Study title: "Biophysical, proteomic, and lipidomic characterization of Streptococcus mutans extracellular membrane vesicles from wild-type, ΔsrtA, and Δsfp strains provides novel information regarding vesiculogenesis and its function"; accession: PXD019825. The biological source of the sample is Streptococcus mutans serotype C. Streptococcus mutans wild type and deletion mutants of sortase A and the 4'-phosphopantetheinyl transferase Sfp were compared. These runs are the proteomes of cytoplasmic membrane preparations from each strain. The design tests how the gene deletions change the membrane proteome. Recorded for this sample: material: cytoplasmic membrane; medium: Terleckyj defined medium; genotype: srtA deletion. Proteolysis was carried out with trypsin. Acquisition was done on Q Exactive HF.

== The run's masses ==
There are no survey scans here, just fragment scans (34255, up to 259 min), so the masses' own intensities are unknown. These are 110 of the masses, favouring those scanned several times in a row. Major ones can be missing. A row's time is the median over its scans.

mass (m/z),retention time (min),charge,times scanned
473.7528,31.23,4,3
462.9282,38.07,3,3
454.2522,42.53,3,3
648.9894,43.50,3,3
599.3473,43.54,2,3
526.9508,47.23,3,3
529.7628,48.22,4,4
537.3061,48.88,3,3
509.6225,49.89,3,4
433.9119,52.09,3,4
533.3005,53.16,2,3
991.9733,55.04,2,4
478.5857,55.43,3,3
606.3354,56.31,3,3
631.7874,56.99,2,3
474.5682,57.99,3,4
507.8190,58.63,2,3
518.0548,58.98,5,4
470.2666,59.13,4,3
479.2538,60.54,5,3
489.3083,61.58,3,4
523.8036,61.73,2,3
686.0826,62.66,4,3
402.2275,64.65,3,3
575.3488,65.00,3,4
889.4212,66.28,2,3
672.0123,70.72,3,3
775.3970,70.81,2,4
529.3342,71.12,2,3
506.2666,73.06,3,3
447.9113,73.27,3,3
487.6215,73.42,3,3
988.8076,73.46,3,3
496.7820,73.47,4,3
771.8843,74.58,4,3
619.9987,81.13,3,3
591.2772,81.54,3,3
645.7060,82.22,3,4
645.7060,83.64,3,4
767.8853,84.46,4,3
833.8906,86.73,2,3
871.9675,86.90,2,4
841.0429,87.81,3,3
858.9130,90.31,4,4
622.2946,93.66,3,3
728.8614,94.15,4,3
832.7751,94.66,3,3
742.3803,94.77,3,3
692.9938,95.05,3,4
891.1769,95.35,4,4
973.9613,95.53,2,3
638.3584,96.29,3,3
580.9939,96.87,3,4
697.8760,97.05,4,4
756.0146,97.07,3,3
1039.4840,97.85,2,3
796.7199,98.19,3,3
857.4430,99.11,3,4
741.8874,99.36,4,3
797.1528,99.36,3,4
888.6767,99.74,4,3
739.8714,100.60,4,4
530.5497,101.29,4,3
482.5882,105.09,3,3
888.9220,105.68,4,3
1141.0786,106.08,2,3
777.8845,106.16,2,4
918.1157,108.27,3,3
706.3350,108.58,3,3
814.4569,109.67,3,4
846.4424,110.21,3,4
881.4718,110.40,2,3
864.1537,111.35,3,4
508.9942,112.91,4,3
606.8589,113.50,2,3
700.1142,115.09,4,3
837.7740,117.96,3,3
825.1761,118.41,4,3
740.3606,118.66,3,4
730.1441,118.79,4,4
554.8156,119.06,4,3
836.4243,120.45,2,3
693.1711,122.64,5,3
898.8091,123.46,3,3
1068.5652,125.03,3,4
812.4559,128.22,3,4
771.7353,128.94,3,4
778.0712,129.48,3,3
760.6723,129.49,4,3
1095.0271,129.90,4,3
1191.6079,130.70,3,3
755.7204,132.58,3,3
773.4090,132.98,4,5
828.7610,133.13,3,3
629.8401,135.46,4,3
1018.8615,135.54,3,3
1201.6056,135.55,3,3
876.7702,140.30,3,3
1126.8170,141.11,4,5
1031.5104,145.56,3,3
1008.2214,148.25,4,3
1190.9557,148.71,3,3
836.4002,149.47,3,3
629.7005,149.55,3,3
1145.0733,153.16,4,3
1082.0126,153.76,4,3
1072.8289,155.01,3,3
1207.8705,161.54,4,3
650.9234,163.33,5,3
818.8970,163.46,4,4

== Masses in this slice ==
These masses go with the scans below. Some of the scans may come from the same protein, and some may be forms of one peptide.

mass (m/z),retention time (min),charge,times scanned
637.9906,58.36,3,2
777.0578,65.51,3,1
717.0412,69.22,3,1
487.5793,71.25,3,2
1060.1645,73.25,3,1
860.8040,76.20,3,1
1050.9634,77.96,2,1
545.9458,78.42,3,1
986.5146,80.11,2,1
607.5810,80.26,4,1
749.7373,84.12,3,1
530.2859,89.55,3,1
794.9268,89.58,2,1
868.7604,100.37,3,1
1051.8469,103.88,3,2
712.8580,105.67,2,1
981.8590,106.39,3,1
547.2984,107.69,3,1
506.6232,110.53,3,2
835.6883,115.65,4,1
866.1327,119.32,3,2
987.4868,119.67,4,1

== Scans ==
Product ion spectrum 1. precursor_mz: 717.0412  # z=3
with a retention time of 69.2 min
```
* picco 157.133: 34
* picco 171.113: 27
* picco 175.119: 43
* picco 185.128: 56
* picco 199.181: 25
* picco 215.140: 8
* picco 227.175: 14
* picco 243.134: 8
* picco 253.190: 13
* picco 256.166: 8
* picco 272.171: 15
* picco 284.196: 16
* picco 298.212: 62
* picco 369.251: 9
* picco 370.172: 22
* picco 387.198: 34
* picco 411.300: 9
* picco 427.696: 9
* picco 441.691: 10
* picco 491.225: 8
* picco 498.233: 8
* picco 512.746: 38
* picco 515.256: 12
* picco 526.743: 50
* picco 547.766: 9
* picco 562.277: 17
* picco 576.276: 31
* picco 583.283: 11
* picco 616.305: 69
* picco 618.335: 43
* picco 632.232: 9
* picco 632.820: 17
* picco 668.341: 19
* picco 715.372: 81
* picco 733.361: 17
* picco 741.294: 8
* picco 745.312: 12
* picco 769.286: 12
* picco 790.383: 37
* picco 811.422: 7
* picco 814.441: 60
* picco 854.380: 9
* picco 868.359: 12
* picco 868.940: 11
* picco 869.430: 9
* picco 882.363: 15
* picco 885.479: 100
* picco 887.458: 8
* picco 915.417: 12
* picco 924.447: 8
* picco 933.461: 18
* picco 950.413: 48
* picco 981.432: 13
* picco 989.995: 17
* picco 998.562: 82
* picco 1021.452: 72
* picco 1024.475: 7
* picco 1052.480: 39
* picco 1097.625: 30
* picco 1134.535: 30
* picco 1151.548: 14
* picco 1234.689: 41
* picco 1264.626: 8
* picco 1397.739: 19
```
Annotated peaks: 175.119 (y1), 387.198 (y3), 515.256 (y4), 616.305 (y5), 715.372 (y6), 814.441 (y7), 885.479 (y8), 998.562 (y9), 1097.625 (y10), 1234.689 (y11), 811.422 (y14^2), 868.940 (y15^2), 933.461 (y16^2), 989.995 (y17^2), 171.113 (b2), 284.196 (b3), 915.417 (b8), 1052.480 (b9), 526.743 (b9^2), 1151.548 (b10), 576.276 (b10^2), 1264.626 (b11), 632.820 (b11^2), 668.341 (b12^2), 370.172 (y3-NH3), 498.233 (y4-NH3), 924.447 (y16-H2O^2), 157.133 (internal-LA-CO), 185.128 (internal-LA), 199.181 (internal-LL-CO), 215.140 (internal-LE-CO), 227.175 (internal-LL), 243.134 (internal-LE)
Assignment: GLLEDSHYHVLAVVTQPDR, firm, 99%
Source protein: Methionyl-tRNA formyltransferase (fmt, Q8DVK4)

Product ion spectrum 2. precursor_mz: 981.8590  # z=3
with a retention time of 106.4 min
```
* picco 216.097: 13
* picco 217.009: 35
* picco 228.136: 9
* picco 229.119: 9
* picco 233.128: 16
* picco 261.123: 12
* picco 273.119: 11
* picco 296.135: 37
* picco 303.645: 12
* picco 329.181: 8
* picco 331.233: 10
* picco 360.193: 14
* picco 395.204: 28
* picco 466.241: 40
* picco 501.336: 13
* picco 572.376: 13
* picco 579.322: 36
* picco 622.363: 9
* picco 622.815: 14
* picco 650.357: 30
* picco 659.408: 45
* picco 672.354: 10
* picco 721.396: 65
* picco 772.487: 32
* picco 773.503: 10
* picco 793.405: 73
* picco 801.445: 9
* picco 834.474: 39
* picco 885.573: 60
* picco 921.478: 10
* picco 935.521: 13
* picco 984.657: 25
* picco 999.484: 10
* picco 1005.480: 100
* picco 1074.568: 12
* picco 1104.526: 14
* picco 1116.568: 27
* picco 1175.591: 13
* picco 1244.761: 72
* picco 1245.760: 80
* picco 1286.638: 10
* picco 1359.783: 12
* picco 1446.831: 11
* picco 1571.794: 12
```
Annotated peaks: 331.233 (y3), 501.336 (y5), 572.376 (y6), 659.408 (y7), 772.487 (y8), 885.573 (y9), 984.657 (y10), 1244.761 (y12), 296.135 (b3), 395.204 (b4), 466.241 (b5), 579.322 (b6), 650.357 (b7), 721.396 (b8), 834.474 (b9), 935.521 (b10), 622.363 (a7), 216.097 (internal-TN), 233.128 (internal-PY-CO), 261.123 (internal-PY), 329.181 (internal-LSAG), 360.193 (internal-PYV), 1245.760 (y12+i)
Assignment: TGHVAIAAITSC[+57.0215]TNTSNPYVLLSAGLLAK, firm, 99%
Source protein: Aconitate hydratase A (acn, Q59938)
Looks chimeric with: RALAQAGFDSVQVVEAQAVPDPDFSTVK [z=3] - 793.405 (y7), 1005.480 (y9), 1116.568 (b11), 1175.591 (y11)

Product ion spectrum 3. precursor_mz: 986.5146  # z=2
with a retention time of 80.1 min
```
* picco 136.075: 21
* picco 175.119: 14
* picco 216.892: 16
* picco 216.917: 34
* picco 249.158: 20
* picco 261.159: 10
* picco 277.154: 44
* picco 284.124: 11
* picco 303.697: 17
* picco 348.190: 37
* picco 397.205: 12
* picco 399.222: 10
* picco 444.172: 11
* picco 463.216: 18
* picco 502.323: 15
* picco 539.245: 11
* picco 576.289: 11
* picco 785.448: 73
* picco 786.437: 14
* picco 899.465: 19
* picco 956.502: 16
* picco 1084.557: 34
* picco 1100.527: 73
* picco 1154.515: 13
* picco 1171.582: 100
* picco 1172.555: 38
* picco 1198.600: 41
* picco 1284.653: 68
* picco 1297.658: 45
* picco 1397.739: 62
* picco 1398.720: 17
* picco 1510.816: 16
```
Annotated peaks: 502.323 (y4), 956.502 (y9), 1084.557 (y11), 1198.600 (y12), 1297.658 (y13), 277.154 (b2), 348.190 (b3), 1284.653 (b13), 249.158 (a2), 284.124 (internal-PGE), 397.205 (internal-PGEI), 399.222 (internal-AVEV), 463.216 (internal-YAVE), 136.075 (immonium Y)
Assignment: IYAVEVVNGAGNPGEIIEK, good, 90%
Source protein: Methionyl-tRNA formyltransferase (fmt, Q8DVK4)

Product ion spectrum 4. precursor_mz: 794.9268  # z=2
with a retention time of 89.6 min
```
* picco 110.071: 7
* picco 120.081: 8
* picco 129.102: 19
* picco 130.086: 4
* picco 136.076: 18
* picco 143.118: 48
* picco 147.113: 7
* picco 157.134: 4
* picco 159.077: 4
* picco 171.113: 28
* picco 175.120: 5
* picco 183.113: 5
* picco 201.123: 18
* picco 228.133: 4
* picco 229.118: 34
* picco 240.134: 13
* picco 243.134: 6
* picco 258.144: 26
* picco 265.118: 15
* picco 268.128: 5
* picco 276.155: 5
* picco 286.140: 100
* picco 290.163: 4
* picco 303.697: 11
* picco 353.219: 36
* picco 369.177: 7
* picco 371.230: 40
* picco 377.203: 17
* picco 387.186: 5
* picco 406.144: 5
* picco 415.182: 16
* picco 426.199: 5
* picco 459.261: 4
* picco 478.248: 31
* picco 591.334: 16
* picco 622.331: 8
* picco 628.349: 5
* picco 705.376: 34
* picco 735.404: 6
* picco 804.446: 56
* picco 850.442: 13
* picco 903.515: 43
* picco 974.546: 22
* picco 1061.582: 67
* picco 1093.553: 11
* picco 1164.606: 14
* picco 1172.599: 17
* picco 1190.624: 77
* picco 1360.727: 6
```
Annotated peaks: 147.113 (y1), 276.155 (y2), 377.203 (y3), 478.248 (y4), 591.334 (y5), 705.376 (y6), 804.446 (y7), 903.515 (y8), 974.546 (y9), 1061.582 (y10), 1190.624 (y11), 1360.727 (y13), 229.118 (b2), 286.140 (b3), 129.102 (y1-H2O), 130.086 (y1-NH3), 268.128 (b3-H2O), 201.123 (a2), 258.144 (a3), 143.118 (internal-GI-CO), 159.077 (internal-SA), 171.113 (internal-GI), 228.133 (internal-NL), 243.134 (internal-IE), 387.186 (internal-GIES), 415.182 (internal-DGIE)
Assignment: LDGIESAVVNLTTEK, firm, 99%
Source protein: Copper-exporting P-type ATPase (copA, Q8DVP6)

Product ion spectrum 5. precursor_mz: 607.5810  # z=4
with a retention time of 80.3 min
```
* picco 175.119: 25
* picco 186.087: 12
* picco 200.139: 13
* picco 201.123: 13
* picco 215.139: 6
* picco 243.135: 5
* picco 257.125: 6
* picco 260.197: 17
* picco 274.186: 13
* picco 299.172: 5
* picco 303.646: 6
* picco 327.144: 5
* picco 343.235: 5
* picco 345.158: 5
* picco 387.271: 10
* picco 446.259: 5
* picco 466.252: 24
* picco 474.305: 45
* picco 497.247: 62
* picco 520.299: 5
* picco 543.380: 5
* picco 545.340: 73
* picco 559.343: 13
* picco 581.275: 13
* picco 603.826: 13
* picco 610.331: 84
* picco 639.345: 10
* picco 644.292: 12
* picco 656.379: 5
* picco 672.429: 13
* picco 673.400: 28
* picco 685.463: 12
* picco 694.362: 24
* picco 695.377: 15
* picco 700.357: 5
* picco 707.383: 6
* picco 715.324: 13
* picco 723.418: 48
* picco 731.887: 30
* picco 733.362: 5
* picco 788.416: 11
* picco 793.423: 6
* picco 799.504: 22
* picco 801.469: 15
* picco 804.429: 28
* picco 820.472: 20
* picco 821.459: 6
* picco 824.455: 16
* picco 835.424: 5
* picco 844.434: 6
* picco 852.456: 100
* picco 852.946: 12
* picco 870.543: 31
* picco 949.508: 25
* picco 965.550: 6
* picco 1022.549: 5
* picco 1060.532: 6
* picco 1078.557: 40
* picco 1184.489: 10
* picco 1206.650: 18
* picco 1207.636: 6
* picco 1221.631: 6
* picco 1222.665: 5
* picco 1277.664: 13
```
Annotated peaks: 175.119 (y1), 274.186 (y2), 387.271 (y3), 474.305 (y4), 545.340 (y5), 673.400 (y6), 820.472 (y7), 949.508 (y8), 1078.557 (y9), 1206.650 (y10), 603.826 (y10^2), 1277.664 (y11), 639.345 (y11^2), 731.887 (y13^2), 788.416 (y14^2), 852.946 (y15^2), 497.247 (b4), 610.331 (b5), 723.418 (b6), 852.456 (b7), 965.550 (b8), 1022.549 (b9), 804.429 (b14^2), 656.379 (y6-NH3), 466.252 (y8-H2O^2), 1060.532 (y9-H2O), 694.362 (y12-H2O^2), 844.434 (y15-NH3^2), 835.424 (b7-NH3), 186.087 (internal-GQ), 200.139 (internal-AK), 201.123 (internal-SL), 215.139 (internal-IE-CO), 243.135 (internal-IE), 257.125 (internal-GQA), 299.172 (internal-LGQ)
Assignment: RPQDLIELGQAKEEFQASLVR, firm, 99%
Source protein: Aconitate hydratase A (acn, Q59938)
Looks chimeric with: KQEEEAATEADPTEVELLADIK [z=4] - 260.197 (y2), 446.259 (y4), 559.343 (y5), 644.292 (b5), 672.429 (y6), 715.324 (b6), 801.469 (y7)

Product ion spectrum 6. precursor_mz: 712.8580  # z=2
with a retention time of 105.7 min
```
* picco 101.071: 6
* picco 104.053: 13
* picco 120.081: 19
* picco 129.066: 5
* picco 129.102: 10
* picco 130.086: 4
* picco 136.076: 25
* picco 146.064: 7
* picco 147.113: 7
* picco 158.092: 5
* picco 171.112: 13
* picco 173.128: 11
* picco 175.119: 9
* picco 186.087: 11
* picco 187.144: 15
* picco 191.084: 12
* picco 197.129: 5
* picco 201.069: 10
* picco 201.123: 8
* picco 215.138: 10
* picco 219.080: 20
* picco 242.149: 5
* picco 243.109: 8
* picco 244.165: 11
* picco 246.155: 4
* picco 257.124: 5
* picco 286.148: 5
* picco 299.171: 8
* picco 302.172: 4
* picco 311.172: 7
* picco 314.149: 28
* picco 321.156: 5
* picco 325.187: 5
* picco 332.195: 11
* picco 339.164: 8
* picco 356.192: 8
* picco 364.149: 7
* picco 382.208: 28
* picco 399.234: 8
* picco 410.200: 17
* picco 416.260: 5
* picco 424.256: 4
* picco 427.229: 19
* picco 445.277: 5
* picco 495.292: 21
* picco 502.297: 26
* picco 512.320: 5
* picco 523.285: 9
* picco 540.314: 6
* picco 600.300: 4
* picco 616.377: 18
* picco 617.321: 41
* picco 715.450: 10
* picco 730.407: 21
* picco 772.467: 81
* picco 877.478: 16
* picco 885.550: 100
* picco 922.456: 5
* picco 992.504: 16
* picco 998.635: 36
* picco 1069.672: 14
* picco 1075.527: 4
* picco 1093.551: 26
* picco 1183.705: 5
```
Annotated peaks: 147.113 (y1), 332.195 (y3), 445.277 (y4), 502.297 (y5), 617.321 (y6), 730.407 (y7), 877.478 (y8), 992.504 (y9), 1093.551 (y10), 219.080 (b2), 129.102 (y1-H2O), 130.086 (y1-NH3), 600.300 (y6-NH3), 201.069 (b2-H2O), 191.084 (a2), 299.171 (internal-LGQ), 302.172 (internal-SIT), 356.192 (internal-GLGQ), 364.149 (internal-TDF), 101.071 (immonium Q), 104.053 (immonium M), 120.081 (immonium F)
Assignment: MSITDFLN[+0.9840]GLGQK, firm, 99%
Source protein: Methionyl-tRNA formyltransferase (fmt, Q8DVK4)

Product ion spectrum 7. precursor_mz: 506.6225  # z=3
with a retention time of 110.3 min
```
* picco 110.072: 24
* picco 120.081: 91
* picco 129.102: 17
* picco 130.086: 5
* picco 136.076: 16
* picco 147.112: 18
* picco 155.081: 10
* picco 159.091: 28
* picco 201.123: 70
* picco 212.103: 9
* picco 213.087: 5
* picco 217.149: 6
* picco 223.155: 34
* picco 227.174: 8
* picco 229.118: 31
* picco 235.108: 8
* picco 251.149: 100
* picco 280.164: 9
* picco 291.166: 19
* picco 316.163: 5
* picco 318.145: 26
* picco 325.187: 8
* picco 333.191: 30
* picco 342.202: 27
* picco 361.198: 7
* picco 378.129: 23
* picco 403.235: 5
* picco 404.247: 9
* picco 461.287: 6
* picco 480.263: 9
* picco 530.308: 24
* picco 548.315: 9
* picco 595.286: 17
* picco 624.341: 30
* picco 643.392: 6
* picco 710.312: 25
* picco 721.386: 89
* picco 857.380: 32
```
Annotated peaks: 147.112 (y1), 291.166 (y3), 404.247 (y4), 624.341 (y6), 721.386 (y7), 361.198 (y7^2), 229.118 (b2), 342.202 (b3), 129.102 (y1-H2O), 130.086 (y1-NH3), 201.123 (a2), 318.145 (internal-PGY), 136.076 (immonium Y)
Assignment: DLLLQTLPGYLSGK, firm, 99%
Source protein: Methionyl-tRNA formyltransferase (fmt, Q8DVK4)
Looks chimeric with: HLPISIFDDFWK [z=3] - 251.149 (b2), 333.191 (y2), 461.287 (b4), 480.263 (y3), 548.315 (b5), 595.286 (y4), 710.312 (y5), 857.380 (y6)

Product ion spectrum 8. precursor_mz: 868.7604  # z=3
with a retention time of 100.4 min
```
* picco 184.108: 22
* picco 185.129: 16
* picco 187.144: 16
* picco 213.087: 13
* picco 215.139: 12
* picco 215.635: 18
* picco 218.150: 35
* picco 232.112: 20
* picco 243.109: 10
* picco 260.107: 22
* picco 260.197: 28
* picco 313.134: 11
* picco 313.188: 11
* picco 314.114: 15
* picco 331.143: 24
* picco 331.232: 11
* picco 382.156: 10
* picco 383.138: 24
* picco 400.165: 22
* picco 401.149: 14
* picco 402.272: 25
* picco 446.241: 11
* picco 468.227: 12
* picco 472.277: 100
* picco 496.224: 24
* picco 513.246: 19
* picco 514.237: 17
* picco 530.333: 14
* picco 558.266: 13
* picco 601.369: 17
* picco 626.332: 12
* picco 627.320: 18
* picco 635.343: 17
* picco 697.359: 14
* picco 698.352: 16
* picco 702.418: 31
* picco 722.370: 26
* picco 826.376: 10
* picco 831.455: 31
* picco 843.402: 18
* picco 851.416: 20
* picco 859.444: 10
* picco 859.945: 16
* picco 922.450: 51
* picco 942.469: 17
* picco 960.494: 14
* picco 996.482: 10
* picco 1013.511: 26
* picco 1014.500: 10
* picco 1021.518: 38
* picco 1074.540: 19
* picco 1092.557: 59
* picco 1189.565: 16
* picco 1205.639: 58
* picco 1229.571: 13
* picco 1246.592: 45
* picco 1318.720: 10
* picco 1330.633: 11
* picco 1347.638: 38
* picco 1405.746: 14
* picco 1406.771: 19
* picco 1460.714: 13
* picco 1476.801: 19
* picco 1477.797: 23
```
Annotated peaks: 218.150 (y2), 331.232 (y3), 402.272 (y4), 530.333 (y5), 601.369 (y6), 702.418 (y7), 831.455 (y8), 960.494 (y9), 1074.540 (y10), 1189.565 (y11), 1246.592 (y12), 1347.638 (y13), 1460.714 (y14), 185.129 (b2), 313.188 (b3), 558.266 (b5), 843.402 (b8), 942.469 (b9), 1013.511 (b10), 1229.571 (y12-NH3), 1330.633 (y13-NH3), 826.376 (b8-NH3), 996.482 (b10-NH3)
Assignment: ALQNMGVEVAMLTGDNEETAQAIAK, firm, 99%
Source protein: Copper-exporting P-type ATPase (copA, Q8DVP6)
Looks chimeric with: QMASILAVAESYPDLK [z=2] - 260.107 (b2), 260.197 (y2), 331.143 (b3), 472.277 (y4), 635.343 (y5), 722.370 (y6), 851.416 (y7), 922.450 (y8), 1021.518 (y9), 1092.557 (y10), 1205.639 (y11), 1318.720 (y12), 1476.801 (y14)

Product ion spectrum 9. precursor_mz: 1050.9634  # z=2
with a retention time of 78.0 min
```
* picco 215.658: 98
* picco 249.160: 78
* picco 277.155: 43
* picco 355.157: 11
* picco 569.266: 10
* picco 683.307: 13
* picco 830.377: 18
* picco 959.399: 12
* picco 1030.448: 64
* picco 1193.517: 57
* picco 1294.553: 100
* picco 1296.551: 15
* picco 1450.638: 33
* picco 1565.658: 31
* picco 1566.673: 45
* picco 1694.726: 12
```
Annotated peaks: 569.266 (y5), 683.307 (y6), 830.377 (y7), 1030.448 (y9), 1193.517 (y10), 1294.553 (y11), 1450.638 (y13), 1565.658 (y14), 1694.726 (y15), 277.155 (b2), 249.160 (a2), 1566.673 (y14+i)
Assignment: YLEEN[+0.9840]GVTYAEFNSYGSR with an M+1 precursor, good, 90%
Source protein: Aconitate hydratase A (acn, Q59938)

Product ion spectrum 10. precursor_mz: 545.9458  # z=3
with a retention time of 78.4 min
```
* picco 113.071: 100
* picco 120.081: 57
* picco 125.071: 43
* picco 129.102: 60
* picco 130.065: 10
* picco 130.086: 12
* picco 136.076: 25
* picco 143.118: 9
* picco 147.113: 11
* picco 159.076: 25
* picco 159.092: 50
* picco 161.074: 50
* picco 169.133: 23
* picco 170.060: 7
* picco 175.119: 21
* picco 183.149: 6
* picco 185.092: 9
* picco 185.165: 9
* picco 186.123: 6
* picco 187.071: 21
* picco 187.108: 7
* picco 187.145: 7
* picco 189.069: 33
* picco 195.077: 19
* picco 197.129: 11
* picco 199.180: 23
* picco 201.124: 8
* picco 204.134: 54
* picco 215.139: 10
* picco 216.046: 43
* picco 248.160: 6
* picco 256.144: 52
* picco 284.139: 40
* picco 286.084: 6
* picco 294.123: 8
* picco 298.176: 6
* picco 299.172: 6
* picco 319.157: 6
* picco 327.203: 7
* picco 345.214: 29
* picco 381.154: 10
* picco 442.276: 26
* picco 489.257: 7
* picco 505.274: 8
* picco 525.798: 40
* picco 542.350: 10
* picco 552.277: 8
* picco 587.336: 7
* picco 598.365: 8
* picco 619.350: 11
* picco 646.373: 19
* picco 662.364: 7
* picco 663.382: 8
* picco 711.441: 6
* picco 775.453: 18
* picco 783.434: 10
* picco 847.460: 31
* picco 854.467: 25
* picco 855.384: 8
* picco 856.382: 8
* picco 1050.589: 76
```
Annotated peaks: 147.113 (y1), 204.134 (y2), 319.157 (y3), 646.373 (y6), 783.434 (y7), 854.467 (y8), 1050.589 (y10), 525.798 (y10^2), 189.069 (b2), 129.102 (y1-H2O), 130.086 (y1-NH3), 186.123 (y2-H2O), 187.108 (y2-NH3), 286.084 (b3-NH3), 161.074 (a2), 619.350 (internal-PVAHTL), 159.092 (immonium W)
Assignment: GMNPWPVAHTLLDGK, good, 90%
Source protein: Methionyl-tRNA formyltransferase (fmt, Q8DVK4)

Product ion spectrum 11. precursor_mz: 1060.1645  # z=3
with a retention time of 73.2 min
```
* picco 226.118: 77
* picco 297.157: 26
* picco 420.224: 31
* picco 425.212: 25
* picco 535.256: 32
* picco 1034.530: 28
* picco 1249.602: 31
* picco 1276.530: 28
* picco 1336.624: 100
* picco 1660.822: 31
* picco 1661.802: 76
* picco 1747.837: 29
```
Annotated peaks: 420.224 (y3), 535.256 (y4), 1034.530 (y8), 1249.602 (y10), 1336.624 (y11), 1660.822 (y14), 1747.837 (y15), 226.118 (internal-PQ), 297.157 (internal-PQA), 425.212 (internal-PQAQ)
Assignment: IEPQAQDDSQATFSPNISSQEEKIDWSK, good, 90%
Source protein: Methionyl-tRNA formyltransferase (fmt, Q8DVK4)

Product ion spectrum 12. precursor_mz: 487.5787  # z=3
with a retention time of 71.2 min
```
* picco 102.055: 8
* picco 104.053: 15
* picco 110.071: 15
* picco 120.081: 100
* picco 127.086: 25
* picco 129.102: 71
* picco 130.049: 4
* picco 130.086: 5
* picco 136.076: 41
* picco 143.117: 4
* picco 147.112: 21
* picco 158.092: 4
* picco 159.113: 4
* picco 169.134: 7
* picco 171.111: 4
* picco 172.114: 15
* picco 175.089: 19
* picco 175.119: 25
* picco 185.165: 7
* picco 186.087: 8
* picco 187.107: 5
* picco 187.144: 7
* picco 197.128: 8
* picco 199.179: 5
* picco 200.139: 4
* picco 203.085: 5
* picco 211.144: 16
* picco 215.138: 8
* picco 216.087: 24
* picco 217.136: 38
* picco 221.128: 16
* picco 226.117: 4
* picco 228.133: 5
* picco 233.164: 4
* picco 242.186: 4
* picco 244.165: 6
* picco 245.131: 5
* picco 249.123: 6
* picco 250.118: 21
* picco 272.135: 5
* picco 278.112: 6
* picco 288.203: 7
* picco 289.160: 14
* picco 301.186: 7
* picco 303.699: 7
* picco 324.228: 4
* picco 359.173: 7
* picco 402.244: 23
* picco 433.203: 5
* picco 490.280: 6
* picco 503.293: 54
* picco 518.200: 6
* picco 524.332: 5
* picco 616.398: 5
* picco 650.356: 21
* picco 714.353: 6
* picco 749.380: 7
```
Annotated peaks: 175.119 (y1), 289.160 (y2), 402.244 (y3), 503.293 (y4), 650.356 (y5), 245.131 (b2), 359.173 (b3), 158.092 (y1-NH3), 272.135 (y2-NH3), 217.136 (a2), 187.144 (internal-TL-CO), 197.128 (internal-TL-H2O), 200.139 (internal-IN-CO), 215.138 (internal-TL), 221.128 (internal-TF-CO), 228.133 (internal-IN), 249.123 (internal-TF), 250.118 (internal-NY-CO), 278.112 (internal-NY), 104.053 (immonium M), 120.081 (immonium F), 136.076 (immonium Y)
Assignment: MINYTSTFTLNR, firm, 99%
Source protein: Aconitate hydratase A (acn, Q59938)

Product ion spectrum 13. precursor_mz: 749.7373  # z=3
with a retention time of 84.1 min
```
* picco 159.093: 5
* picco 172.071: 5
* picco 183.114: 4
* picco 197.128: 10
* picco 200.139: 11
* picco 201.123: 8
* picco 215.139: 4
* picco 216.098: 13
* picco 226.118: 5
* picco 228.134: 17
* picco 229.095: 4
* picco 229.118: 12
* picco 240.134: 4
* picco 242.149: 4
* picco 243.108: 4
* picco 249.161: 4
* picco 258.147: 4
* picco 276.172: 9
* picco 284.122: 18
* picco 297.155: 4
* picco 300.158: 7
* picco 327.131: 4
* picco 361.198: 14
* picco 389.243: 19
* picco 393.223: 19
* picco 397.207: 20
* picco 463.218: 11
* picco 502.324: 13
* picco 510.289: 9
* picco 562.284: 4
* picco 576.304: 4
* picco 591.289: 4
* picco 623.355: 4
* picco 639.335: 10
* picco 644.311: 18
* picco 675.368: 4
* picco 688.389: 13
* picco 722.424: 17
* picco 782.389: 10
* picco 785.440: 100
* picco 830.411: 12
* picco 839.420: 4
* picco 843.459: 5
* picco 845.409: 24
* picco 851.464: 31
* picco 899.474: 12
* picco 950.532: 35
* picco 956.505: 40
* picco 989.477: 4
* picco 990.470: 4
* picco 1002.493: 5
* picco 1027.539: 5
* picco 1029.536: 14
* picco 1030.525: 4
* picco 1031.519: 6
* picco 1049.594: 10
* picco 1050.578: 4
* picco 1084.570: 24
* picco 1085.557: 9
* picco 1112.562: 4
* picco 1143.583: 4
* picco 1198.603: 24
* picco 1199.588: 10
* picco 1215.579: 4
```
Against scan 3, the neutral mass is about 275.18 Da heavier. Shared peaks include that scan's y4, y9, y11 and y12. Moved by the same mass: that scan's b3 to 623.355 (b5 here).
Annotated peaks: 389.243 (y3), 502.324 (y4), 688.389 (y6), 785.440 (y7), 393.223 (y7^2), 899.474 (y8), 956.505 (y9), 1027.539 (y10), 1084.570 (y11), 1198.603 (y12), 1050.578 (y20^2), 276.172 (b2), 623.355 (b5), 722.424 (b6), 851.464 (b7), 950.532 (b8), 1049.594 (b9), 258.147 (y2-H2O), 591.289 (y12-NH3^2), 172.071 (internal-NG), 201.123 (internal-VE-CO), 229.118 (internal-VE), 243.108 (internal-NGA), 284.122 (internal-PGE), 300.158 (internal-AVE), 397.207 (internal-PGEI), 463.218 (internal-YAVE), 510.289 (internal-PGEII), 639.335 (internal-PGEIIE)
Assignment: FKIYAVEVVNGAGNPGEIIEK, firm, 99%
Source protein: Methionyl-tRNA formyltransferase (fmt, Q8DVK4)

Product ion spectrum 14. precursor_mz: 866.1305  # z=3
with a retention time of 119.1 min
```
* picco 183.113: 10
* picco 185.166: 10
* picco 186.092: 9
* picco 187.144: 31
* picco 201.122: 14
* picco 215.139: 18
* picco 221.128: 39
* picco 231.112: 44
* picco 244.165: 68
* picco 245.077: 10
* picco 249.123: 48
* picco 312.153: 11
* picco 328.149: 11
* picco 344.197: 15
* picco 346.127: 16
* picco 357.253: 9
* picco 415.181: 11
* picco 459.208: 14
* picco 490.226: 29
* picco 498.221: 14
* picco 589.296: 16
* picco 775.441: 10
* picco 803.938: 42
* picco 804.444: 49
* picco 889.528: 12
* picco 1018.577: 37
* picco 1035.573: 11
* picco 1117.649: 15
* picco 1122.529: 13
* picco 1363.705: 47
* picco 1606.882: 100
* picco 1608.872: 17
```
Annotated peaks: 244.165 (y2), 357.253 (y3), 1018.577 (y9), 1117.649 (y10), 1606.882 (y14), 803.938 (y14^2), 249.123 (b2), 231.112 (b2-H2O), 344.197 (b3-H2O), 221.128 (a2), 183.113 (internal-SI-H2O), 187.144 (internal-TI-CO), 201.122 (internal-SI), 215.139 (internal-TI), 245.077 (internal-DE), 415.181 (internal-DELG), 459.208 (internal-ITDE), 490.226 (internal-PTYQ), 589.296 (internal-PTYQV), 804.444 (y14^2+i)
Assignment: FTITDELGIPTYQVEGSIFKIPK, good, 90%
Source protein: LURP-one-related family protein (SMU_649, Q8DV58)

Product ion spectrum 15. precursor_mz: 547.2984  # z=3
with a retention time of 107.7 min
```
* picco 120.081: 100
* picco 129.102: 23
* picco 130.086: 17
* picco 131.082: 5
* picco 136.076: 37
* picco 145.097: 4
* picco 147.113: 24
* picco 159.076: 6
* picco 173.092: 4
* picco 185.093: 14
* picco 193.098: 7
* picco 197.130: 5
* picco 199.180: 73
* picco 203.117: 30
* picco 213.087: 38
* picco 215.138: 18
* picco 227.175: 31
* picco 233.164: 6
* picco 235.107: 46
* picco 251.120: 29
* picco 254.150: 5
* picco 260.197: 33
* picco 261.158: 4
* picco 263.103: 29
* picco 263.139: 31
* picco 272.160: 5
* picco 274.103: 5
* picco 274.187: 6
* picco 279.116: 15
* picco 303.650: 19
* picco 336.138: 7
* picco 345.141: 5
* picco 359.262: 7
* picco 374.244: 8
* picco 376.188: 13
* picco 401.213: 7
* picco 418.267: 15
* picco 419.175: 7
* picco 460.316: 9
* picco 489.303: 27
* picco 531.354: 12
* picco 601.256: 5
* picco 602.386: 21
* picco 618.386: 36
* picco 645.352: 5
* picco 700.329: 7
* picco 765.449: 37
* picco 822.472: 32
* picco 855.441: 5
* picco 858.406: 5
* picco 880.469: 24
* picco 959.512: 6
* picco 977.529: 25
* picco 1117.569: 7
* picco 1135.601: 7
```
Annotated peaks: 147.113 (y1), 260.197 (y2), 359.262 (y3), 460.316 (y4), 531.354 (y5), 618.386 (y6), 765.449 (y7), 880.469 (y8), 977.529 (y9), 1135.601 (y11), 227.175 (b2), 374.244 (b3), 129.102 (y1-H2O), 130.086 (y1-NH3), 959.512 (y9-H2O), 199.180 (a2), 131.082 (internal-GT-CO), 145.097 (internal-AT-CO), 159.076 (internal-GT), 173.092 (internal-AT), 185.093 (internal-PD-CO), 213.087 (internal-PD), 233.164 (internal-IF-CO), 235.107 (internal-FS), 251.120 (internal-FM-CO), 254.150 (internal-ATV-H2O), 261.158 (internal-IF), 272.160 (internal-ATV), 279.116 (internal-FM), 336.138 (internal-FMG), 120.081 (immonium F)
Assignment: LIFMGTPDFSATVLK, firm, 99%
Source protein: Methionyl-tRNA formyltransferase (fmt, Q8DVK4)
Looks chimeric with: DFLATGDVGYLAASIK [z=3] - 263.103 (b2), 376.188 (b3), 418.267 (y4), 489.303 (y5), 602.386 (y6), 822.472 (y8)

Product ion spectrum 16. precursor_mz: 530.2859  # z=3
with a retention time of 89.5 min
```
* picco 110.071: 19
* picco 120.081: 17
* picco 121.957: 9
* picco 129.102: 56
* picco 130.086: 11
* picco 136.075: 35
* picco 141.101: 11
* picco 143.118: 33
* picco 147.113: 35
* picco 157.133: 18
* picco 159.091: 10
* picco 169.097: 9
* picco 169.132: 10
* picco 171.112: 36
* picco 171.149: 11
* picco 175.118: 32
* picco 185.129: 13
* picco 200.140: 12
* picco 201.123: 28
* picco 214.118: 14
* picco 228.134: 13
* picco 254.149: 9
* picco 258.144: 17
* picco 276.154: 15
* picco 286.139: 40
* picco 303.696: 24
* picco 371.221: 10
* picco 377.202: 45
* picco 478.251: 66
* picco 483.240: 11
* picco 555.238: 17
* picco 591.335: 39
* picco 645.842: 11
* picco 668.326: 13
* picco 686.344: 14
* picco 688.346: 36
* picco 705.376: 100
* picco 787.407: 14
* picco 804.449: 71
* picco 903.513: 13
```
The same neutral mass as scan 4, at another charge and at about the same time. The peaks in common include that scan's y1, y2, y3, y4, y5, y6, y7 and y8.
Annotated peaks: 147.113 (y1), 276.154 (y2), 377.202 (y3), 478.251 (y4), 591.335 (y5), 705.376 (y6), 804.449 (y7), 903.513 (y8), 286.139 (b3), 129.102 (y1-H2O), 130.086 (y1-NH3), 688.346 (y6-NH3), 668.326 (b7-H2O), 201.123 (a2), 258.144 (a3), 143.118 (internal-GI-CO), 171.112 (internal-GI), 200.140 (internal-NL-CO), 214.118 (internal-VN), 228.134 (internal-NL)
Assignment: LDGIESAVVNLTTEK, firm, 98%
Source protein: Copper-exporting P-type ATPase (copA, Q8DVP6)

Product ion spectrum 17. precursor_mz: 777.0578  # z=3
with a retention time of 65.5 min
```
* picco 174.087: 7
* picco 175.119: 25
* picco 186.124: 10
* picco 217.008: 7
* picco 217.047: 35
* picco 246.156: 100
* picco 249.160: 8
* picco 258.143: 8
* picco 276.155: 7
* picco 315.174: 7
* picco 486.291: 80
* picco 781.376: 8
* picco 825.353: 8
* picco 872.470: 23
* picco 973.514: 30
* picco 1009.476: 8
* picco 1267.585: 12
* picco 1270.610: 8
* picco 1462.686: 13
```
Annotated peaks: 276.155 (y2), 486.291 (y4), 872.470 (y8), 973.514 (y9), 258.143 (y2-H2O)
Assignment: VLSGHSAIDESM[+15.9949]LTGESIPIEK, tentative, 60%
Source protein: Copper-exporting P-type ATPase (copA, Q8DVP6), if the peptide is right

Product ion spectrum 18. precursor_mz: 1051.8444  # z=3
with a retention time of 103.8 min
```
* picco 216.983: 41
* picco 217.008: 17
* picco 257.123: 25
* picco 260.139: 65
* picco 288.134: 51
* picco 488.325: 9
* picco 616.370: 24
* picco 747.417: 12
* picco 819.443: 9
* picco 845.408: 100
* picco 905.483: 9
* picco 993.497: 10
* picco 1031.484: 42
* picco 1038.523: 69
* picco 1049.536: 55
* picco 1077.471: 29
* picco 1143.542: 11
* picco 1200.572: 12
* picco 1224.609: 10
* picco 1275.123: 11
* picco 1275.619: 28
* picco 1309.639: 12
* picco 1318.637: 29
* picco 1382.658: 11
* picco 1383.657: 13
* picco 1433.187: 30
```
Annotated peaks: -
Assignment: none found

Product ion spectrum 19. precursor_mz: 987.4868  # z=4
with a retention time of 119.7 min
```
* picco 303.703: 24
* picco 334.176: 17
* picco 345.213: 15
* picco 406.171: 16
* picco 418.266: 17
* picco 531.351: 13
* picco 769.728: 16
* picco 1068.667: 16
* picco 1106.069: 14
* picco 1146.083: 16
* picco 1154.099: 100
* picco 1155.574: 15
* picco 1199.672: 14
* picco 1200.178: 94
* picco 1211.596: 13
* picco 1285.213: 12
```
Annotated peaks: 418.266 (y4), 531.351 (y5), 1154.099 (y20^2), 769.728 (y20^3), 406.171 (b3)
Assignment: NYQWNQVSTYIQNPPYFENLTNTENKIDLSALK with an M+1 precursor, speculative, 30%; NYQWNQVSTYIQN[+0.9840]PPYFENLTNTENKIDLSALK, speculative, 15%; NYQWN[+0.9840]QVSTYIQNPPYFENLTNTENKIDLSALK, speculative, 5%
Source protein: Aconitate hydratase A (acn, Q59938), if the peptide is right

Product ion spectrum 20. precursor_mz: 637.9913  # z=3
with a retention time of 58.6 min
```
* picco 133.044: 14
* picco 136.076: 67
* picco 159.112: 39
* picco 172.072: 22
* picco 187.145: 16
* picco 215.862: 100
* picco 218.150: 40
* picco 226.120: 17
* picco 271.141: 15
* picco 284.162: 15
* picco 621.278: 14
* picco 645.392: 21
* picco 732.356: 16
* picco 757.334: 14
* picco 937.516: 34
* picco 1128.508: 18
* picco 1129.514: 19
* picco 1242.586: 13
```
Annotated peaks: 757.334 (y7), 1128.508 (y11), 172.072 (b2), 271.141 (b3), 136.076 (immonium Y), 1129.514 (y11+i)
Assignment: NGVSTIVIAGKDYGMGSSR, tentative, 60%
Source protein: Aconitate hydratase A (acn, Q59938), if the peptide is right

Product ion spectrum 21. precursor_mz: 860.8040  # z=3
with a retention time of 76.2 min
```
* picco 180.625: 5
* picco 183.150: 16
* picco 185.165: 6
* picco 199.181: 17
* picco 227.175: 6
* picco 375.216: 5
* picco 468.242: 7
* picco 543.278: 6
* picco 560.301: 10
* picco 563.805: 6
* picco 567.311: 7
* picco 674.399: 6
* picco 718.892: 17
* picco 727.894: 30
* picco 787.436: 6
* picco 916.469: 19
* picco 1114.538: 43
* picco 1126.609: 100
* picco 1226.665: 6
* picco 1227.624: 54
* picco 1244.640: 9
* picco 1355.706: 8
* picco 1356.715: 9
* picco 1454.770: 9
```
Annotated peaks: 560.301 (y5), 787.436 (y7), 916.469 (y8), 1126.609 (y10), 563.805 (y10^2), 1114.538 (b10), 1227.624 (b11), 1355.706 (b12), 1454.770 (b13), 727.894 (b13^2), 543.278 (y5-NH3), 718.892 (b13-H2O^2), 199.181 (internal-LI-CO), 227.175 (internal-LI), 468.242 (internal-PIEQ), 567.311 (internal-PIEQV), 1356.715 (b12+i)
Assignment: EATLIRDGEEIKVPIEQVQIGDK, good, 90%
Source protein: Copper-exporting P-type ATPase (copA, Q8DVP6)

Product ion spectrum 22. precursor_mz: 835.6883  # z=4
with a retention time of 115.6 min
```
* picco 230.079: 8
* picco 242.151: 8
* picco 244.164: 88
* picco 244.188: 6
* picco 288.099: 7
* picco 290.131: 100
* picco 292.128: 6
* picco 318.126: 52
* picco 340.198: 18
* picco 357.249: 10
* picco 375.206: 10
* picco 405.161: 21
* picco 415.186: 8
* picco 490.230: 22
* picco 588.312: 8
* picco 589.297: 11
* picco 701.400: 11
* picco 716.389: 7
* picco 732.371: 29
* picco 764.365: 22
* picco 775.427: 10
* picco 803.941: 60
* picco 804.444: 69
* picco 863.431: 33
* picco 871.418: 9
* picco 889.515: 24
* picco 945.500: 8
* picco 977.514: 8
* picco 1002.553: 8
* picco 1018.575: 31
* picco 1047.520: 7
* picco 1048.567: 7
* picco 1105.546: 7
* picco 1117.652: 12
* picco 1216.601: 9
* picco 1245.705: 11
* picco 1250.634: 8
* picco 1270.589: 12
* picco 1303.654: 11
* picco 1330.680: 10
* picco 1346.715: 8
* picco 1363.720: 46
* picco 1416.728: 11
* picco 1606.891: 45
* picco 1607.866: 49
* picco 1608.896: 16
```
Compared with scan 14, the neutral mass is about 743.35 Da heavier. The peaks in common include scan 14's y2, y3, y9, y10, y14 and y14^2.
Annotated peaks: 244.164 (y2), 357.249 (y3), 1018.575 (y9), 340.198 (y9^3), 1117.652 (y10), 1245.705 (y11), 1606.891 (y14), 803.941 (y14^2), 318.126 (b2), 405.161 (b3), 1105.546 (b10), 290.131 (a2), 292.128 (internal-YQ), 490.230 (internal-PTYQ), 588.312 (internal-PGGKFT), 589.297 (internal-PTYQV), 804.444 (y14^2+i)
Assignment: MWSPGGKFTITDELGIPTYQVEGSIFKIPK, good, 90%
Source protein: LURP-one-related family protein (SMU_649, Q8DV58)

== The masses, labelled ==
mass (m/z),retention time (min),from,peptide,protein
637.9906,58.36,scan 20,NGVSTIVIAGKDYGMGSSR (uncertain),"acn, if the peptide is right"
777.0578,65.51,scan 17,VLSGHSAIDESM[+15.9949]LTGESIPIEK (uncertain),"copA, if the peptide is right"
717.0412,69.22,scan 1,GLLEDSHYHVLAVVTQPDR,fmt
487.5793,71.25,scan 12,MINYTSTFTLNR,acn
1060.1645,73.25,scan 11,IEPQAQDDSQATFSPNISSQEEKIDWSK,fmt
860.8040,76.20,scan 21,EATLIRDGEEIKVPIEQVQIGDK,copA
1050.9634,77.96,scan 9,YLEEN[+0.9840]GVTYAEFNSYGSR with an M+1 precursor,acn
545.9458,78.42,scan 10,GMNPWPVAHTLLDGK,fmt
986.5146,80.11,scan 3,IYAVEVVNGAGNPGEIIEK,fmt
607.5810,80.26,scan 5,RPQDLIELGQAKEEFQASLVR,acn
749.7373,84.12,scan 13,FKIYAVEVVNGAGNPGEIIEK,fmt
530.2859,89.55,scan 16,LDGIESAVVNLTTEK,copA
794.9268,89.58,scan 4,LDGIESAVVNLTTEK,copA
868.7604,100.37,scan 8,ALQNMGVEVAMLTGDNEETAQAIAK,copA
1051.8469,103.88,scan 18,not assigned,-
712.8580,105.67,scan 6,MSITDFLN[+0.9840]GLGQK,fmt
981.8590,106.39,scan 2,TGHVAIAAITSC[+57.0215]TNTSNPYVLLSAGLLAK,acn
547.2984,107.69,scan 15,LIFMGTPDFSATVLK,fmt
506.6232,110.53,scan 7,DLLLQTLPGYLSGK,fmt
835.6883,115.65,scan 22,MWSPGGKFTITDELGIPTYQVEGSIFKIPK,LURP-one-related family protein (Q8DV58)
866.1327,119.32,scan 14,FTITDELGIPTYQVEGSIFKIPK,LURP-one-related family protein (Q8DV58)
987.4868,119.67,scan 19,NYQWNQVSTYIQNPPYFENLTNTENKIDLSALK with an M+1 precursor (only a guess),"acn, if the peptide is right"

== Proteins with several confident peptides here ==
- Scans 1, 3, 6, 7, 10, 11, 13 and 15: 8 peptides of Methionyl-tRNA formyltransferase (fmt, Q8DVK4). These scans cover residues 4-37, 175-216, 227-241, 243-263 and 290-302 of its 311 residues.
- Scans 2, 5, 9 and 12: 4 peptides of Aconitate hydratase A (acn, Q59938). These scans cover residues 1-12, 370-390, 422-450 and 690-707 of its 888 residues. Scans 19 and 20 may belong here too.
- Scans 4, 8, 16 and 21: 3 peptides of Copper-exporting P-type ATPase (copA, Q8DVP6). These scans cover residues 27-41, 235-257 and 571-595 of its 742 residues. Scan 17 may belong here too.
- Scans 14 and 22: 2 peptides of LURP-one-related family protein (SMU_649, Q8DV58). These scans cover residues 10-39 of its 166 residues.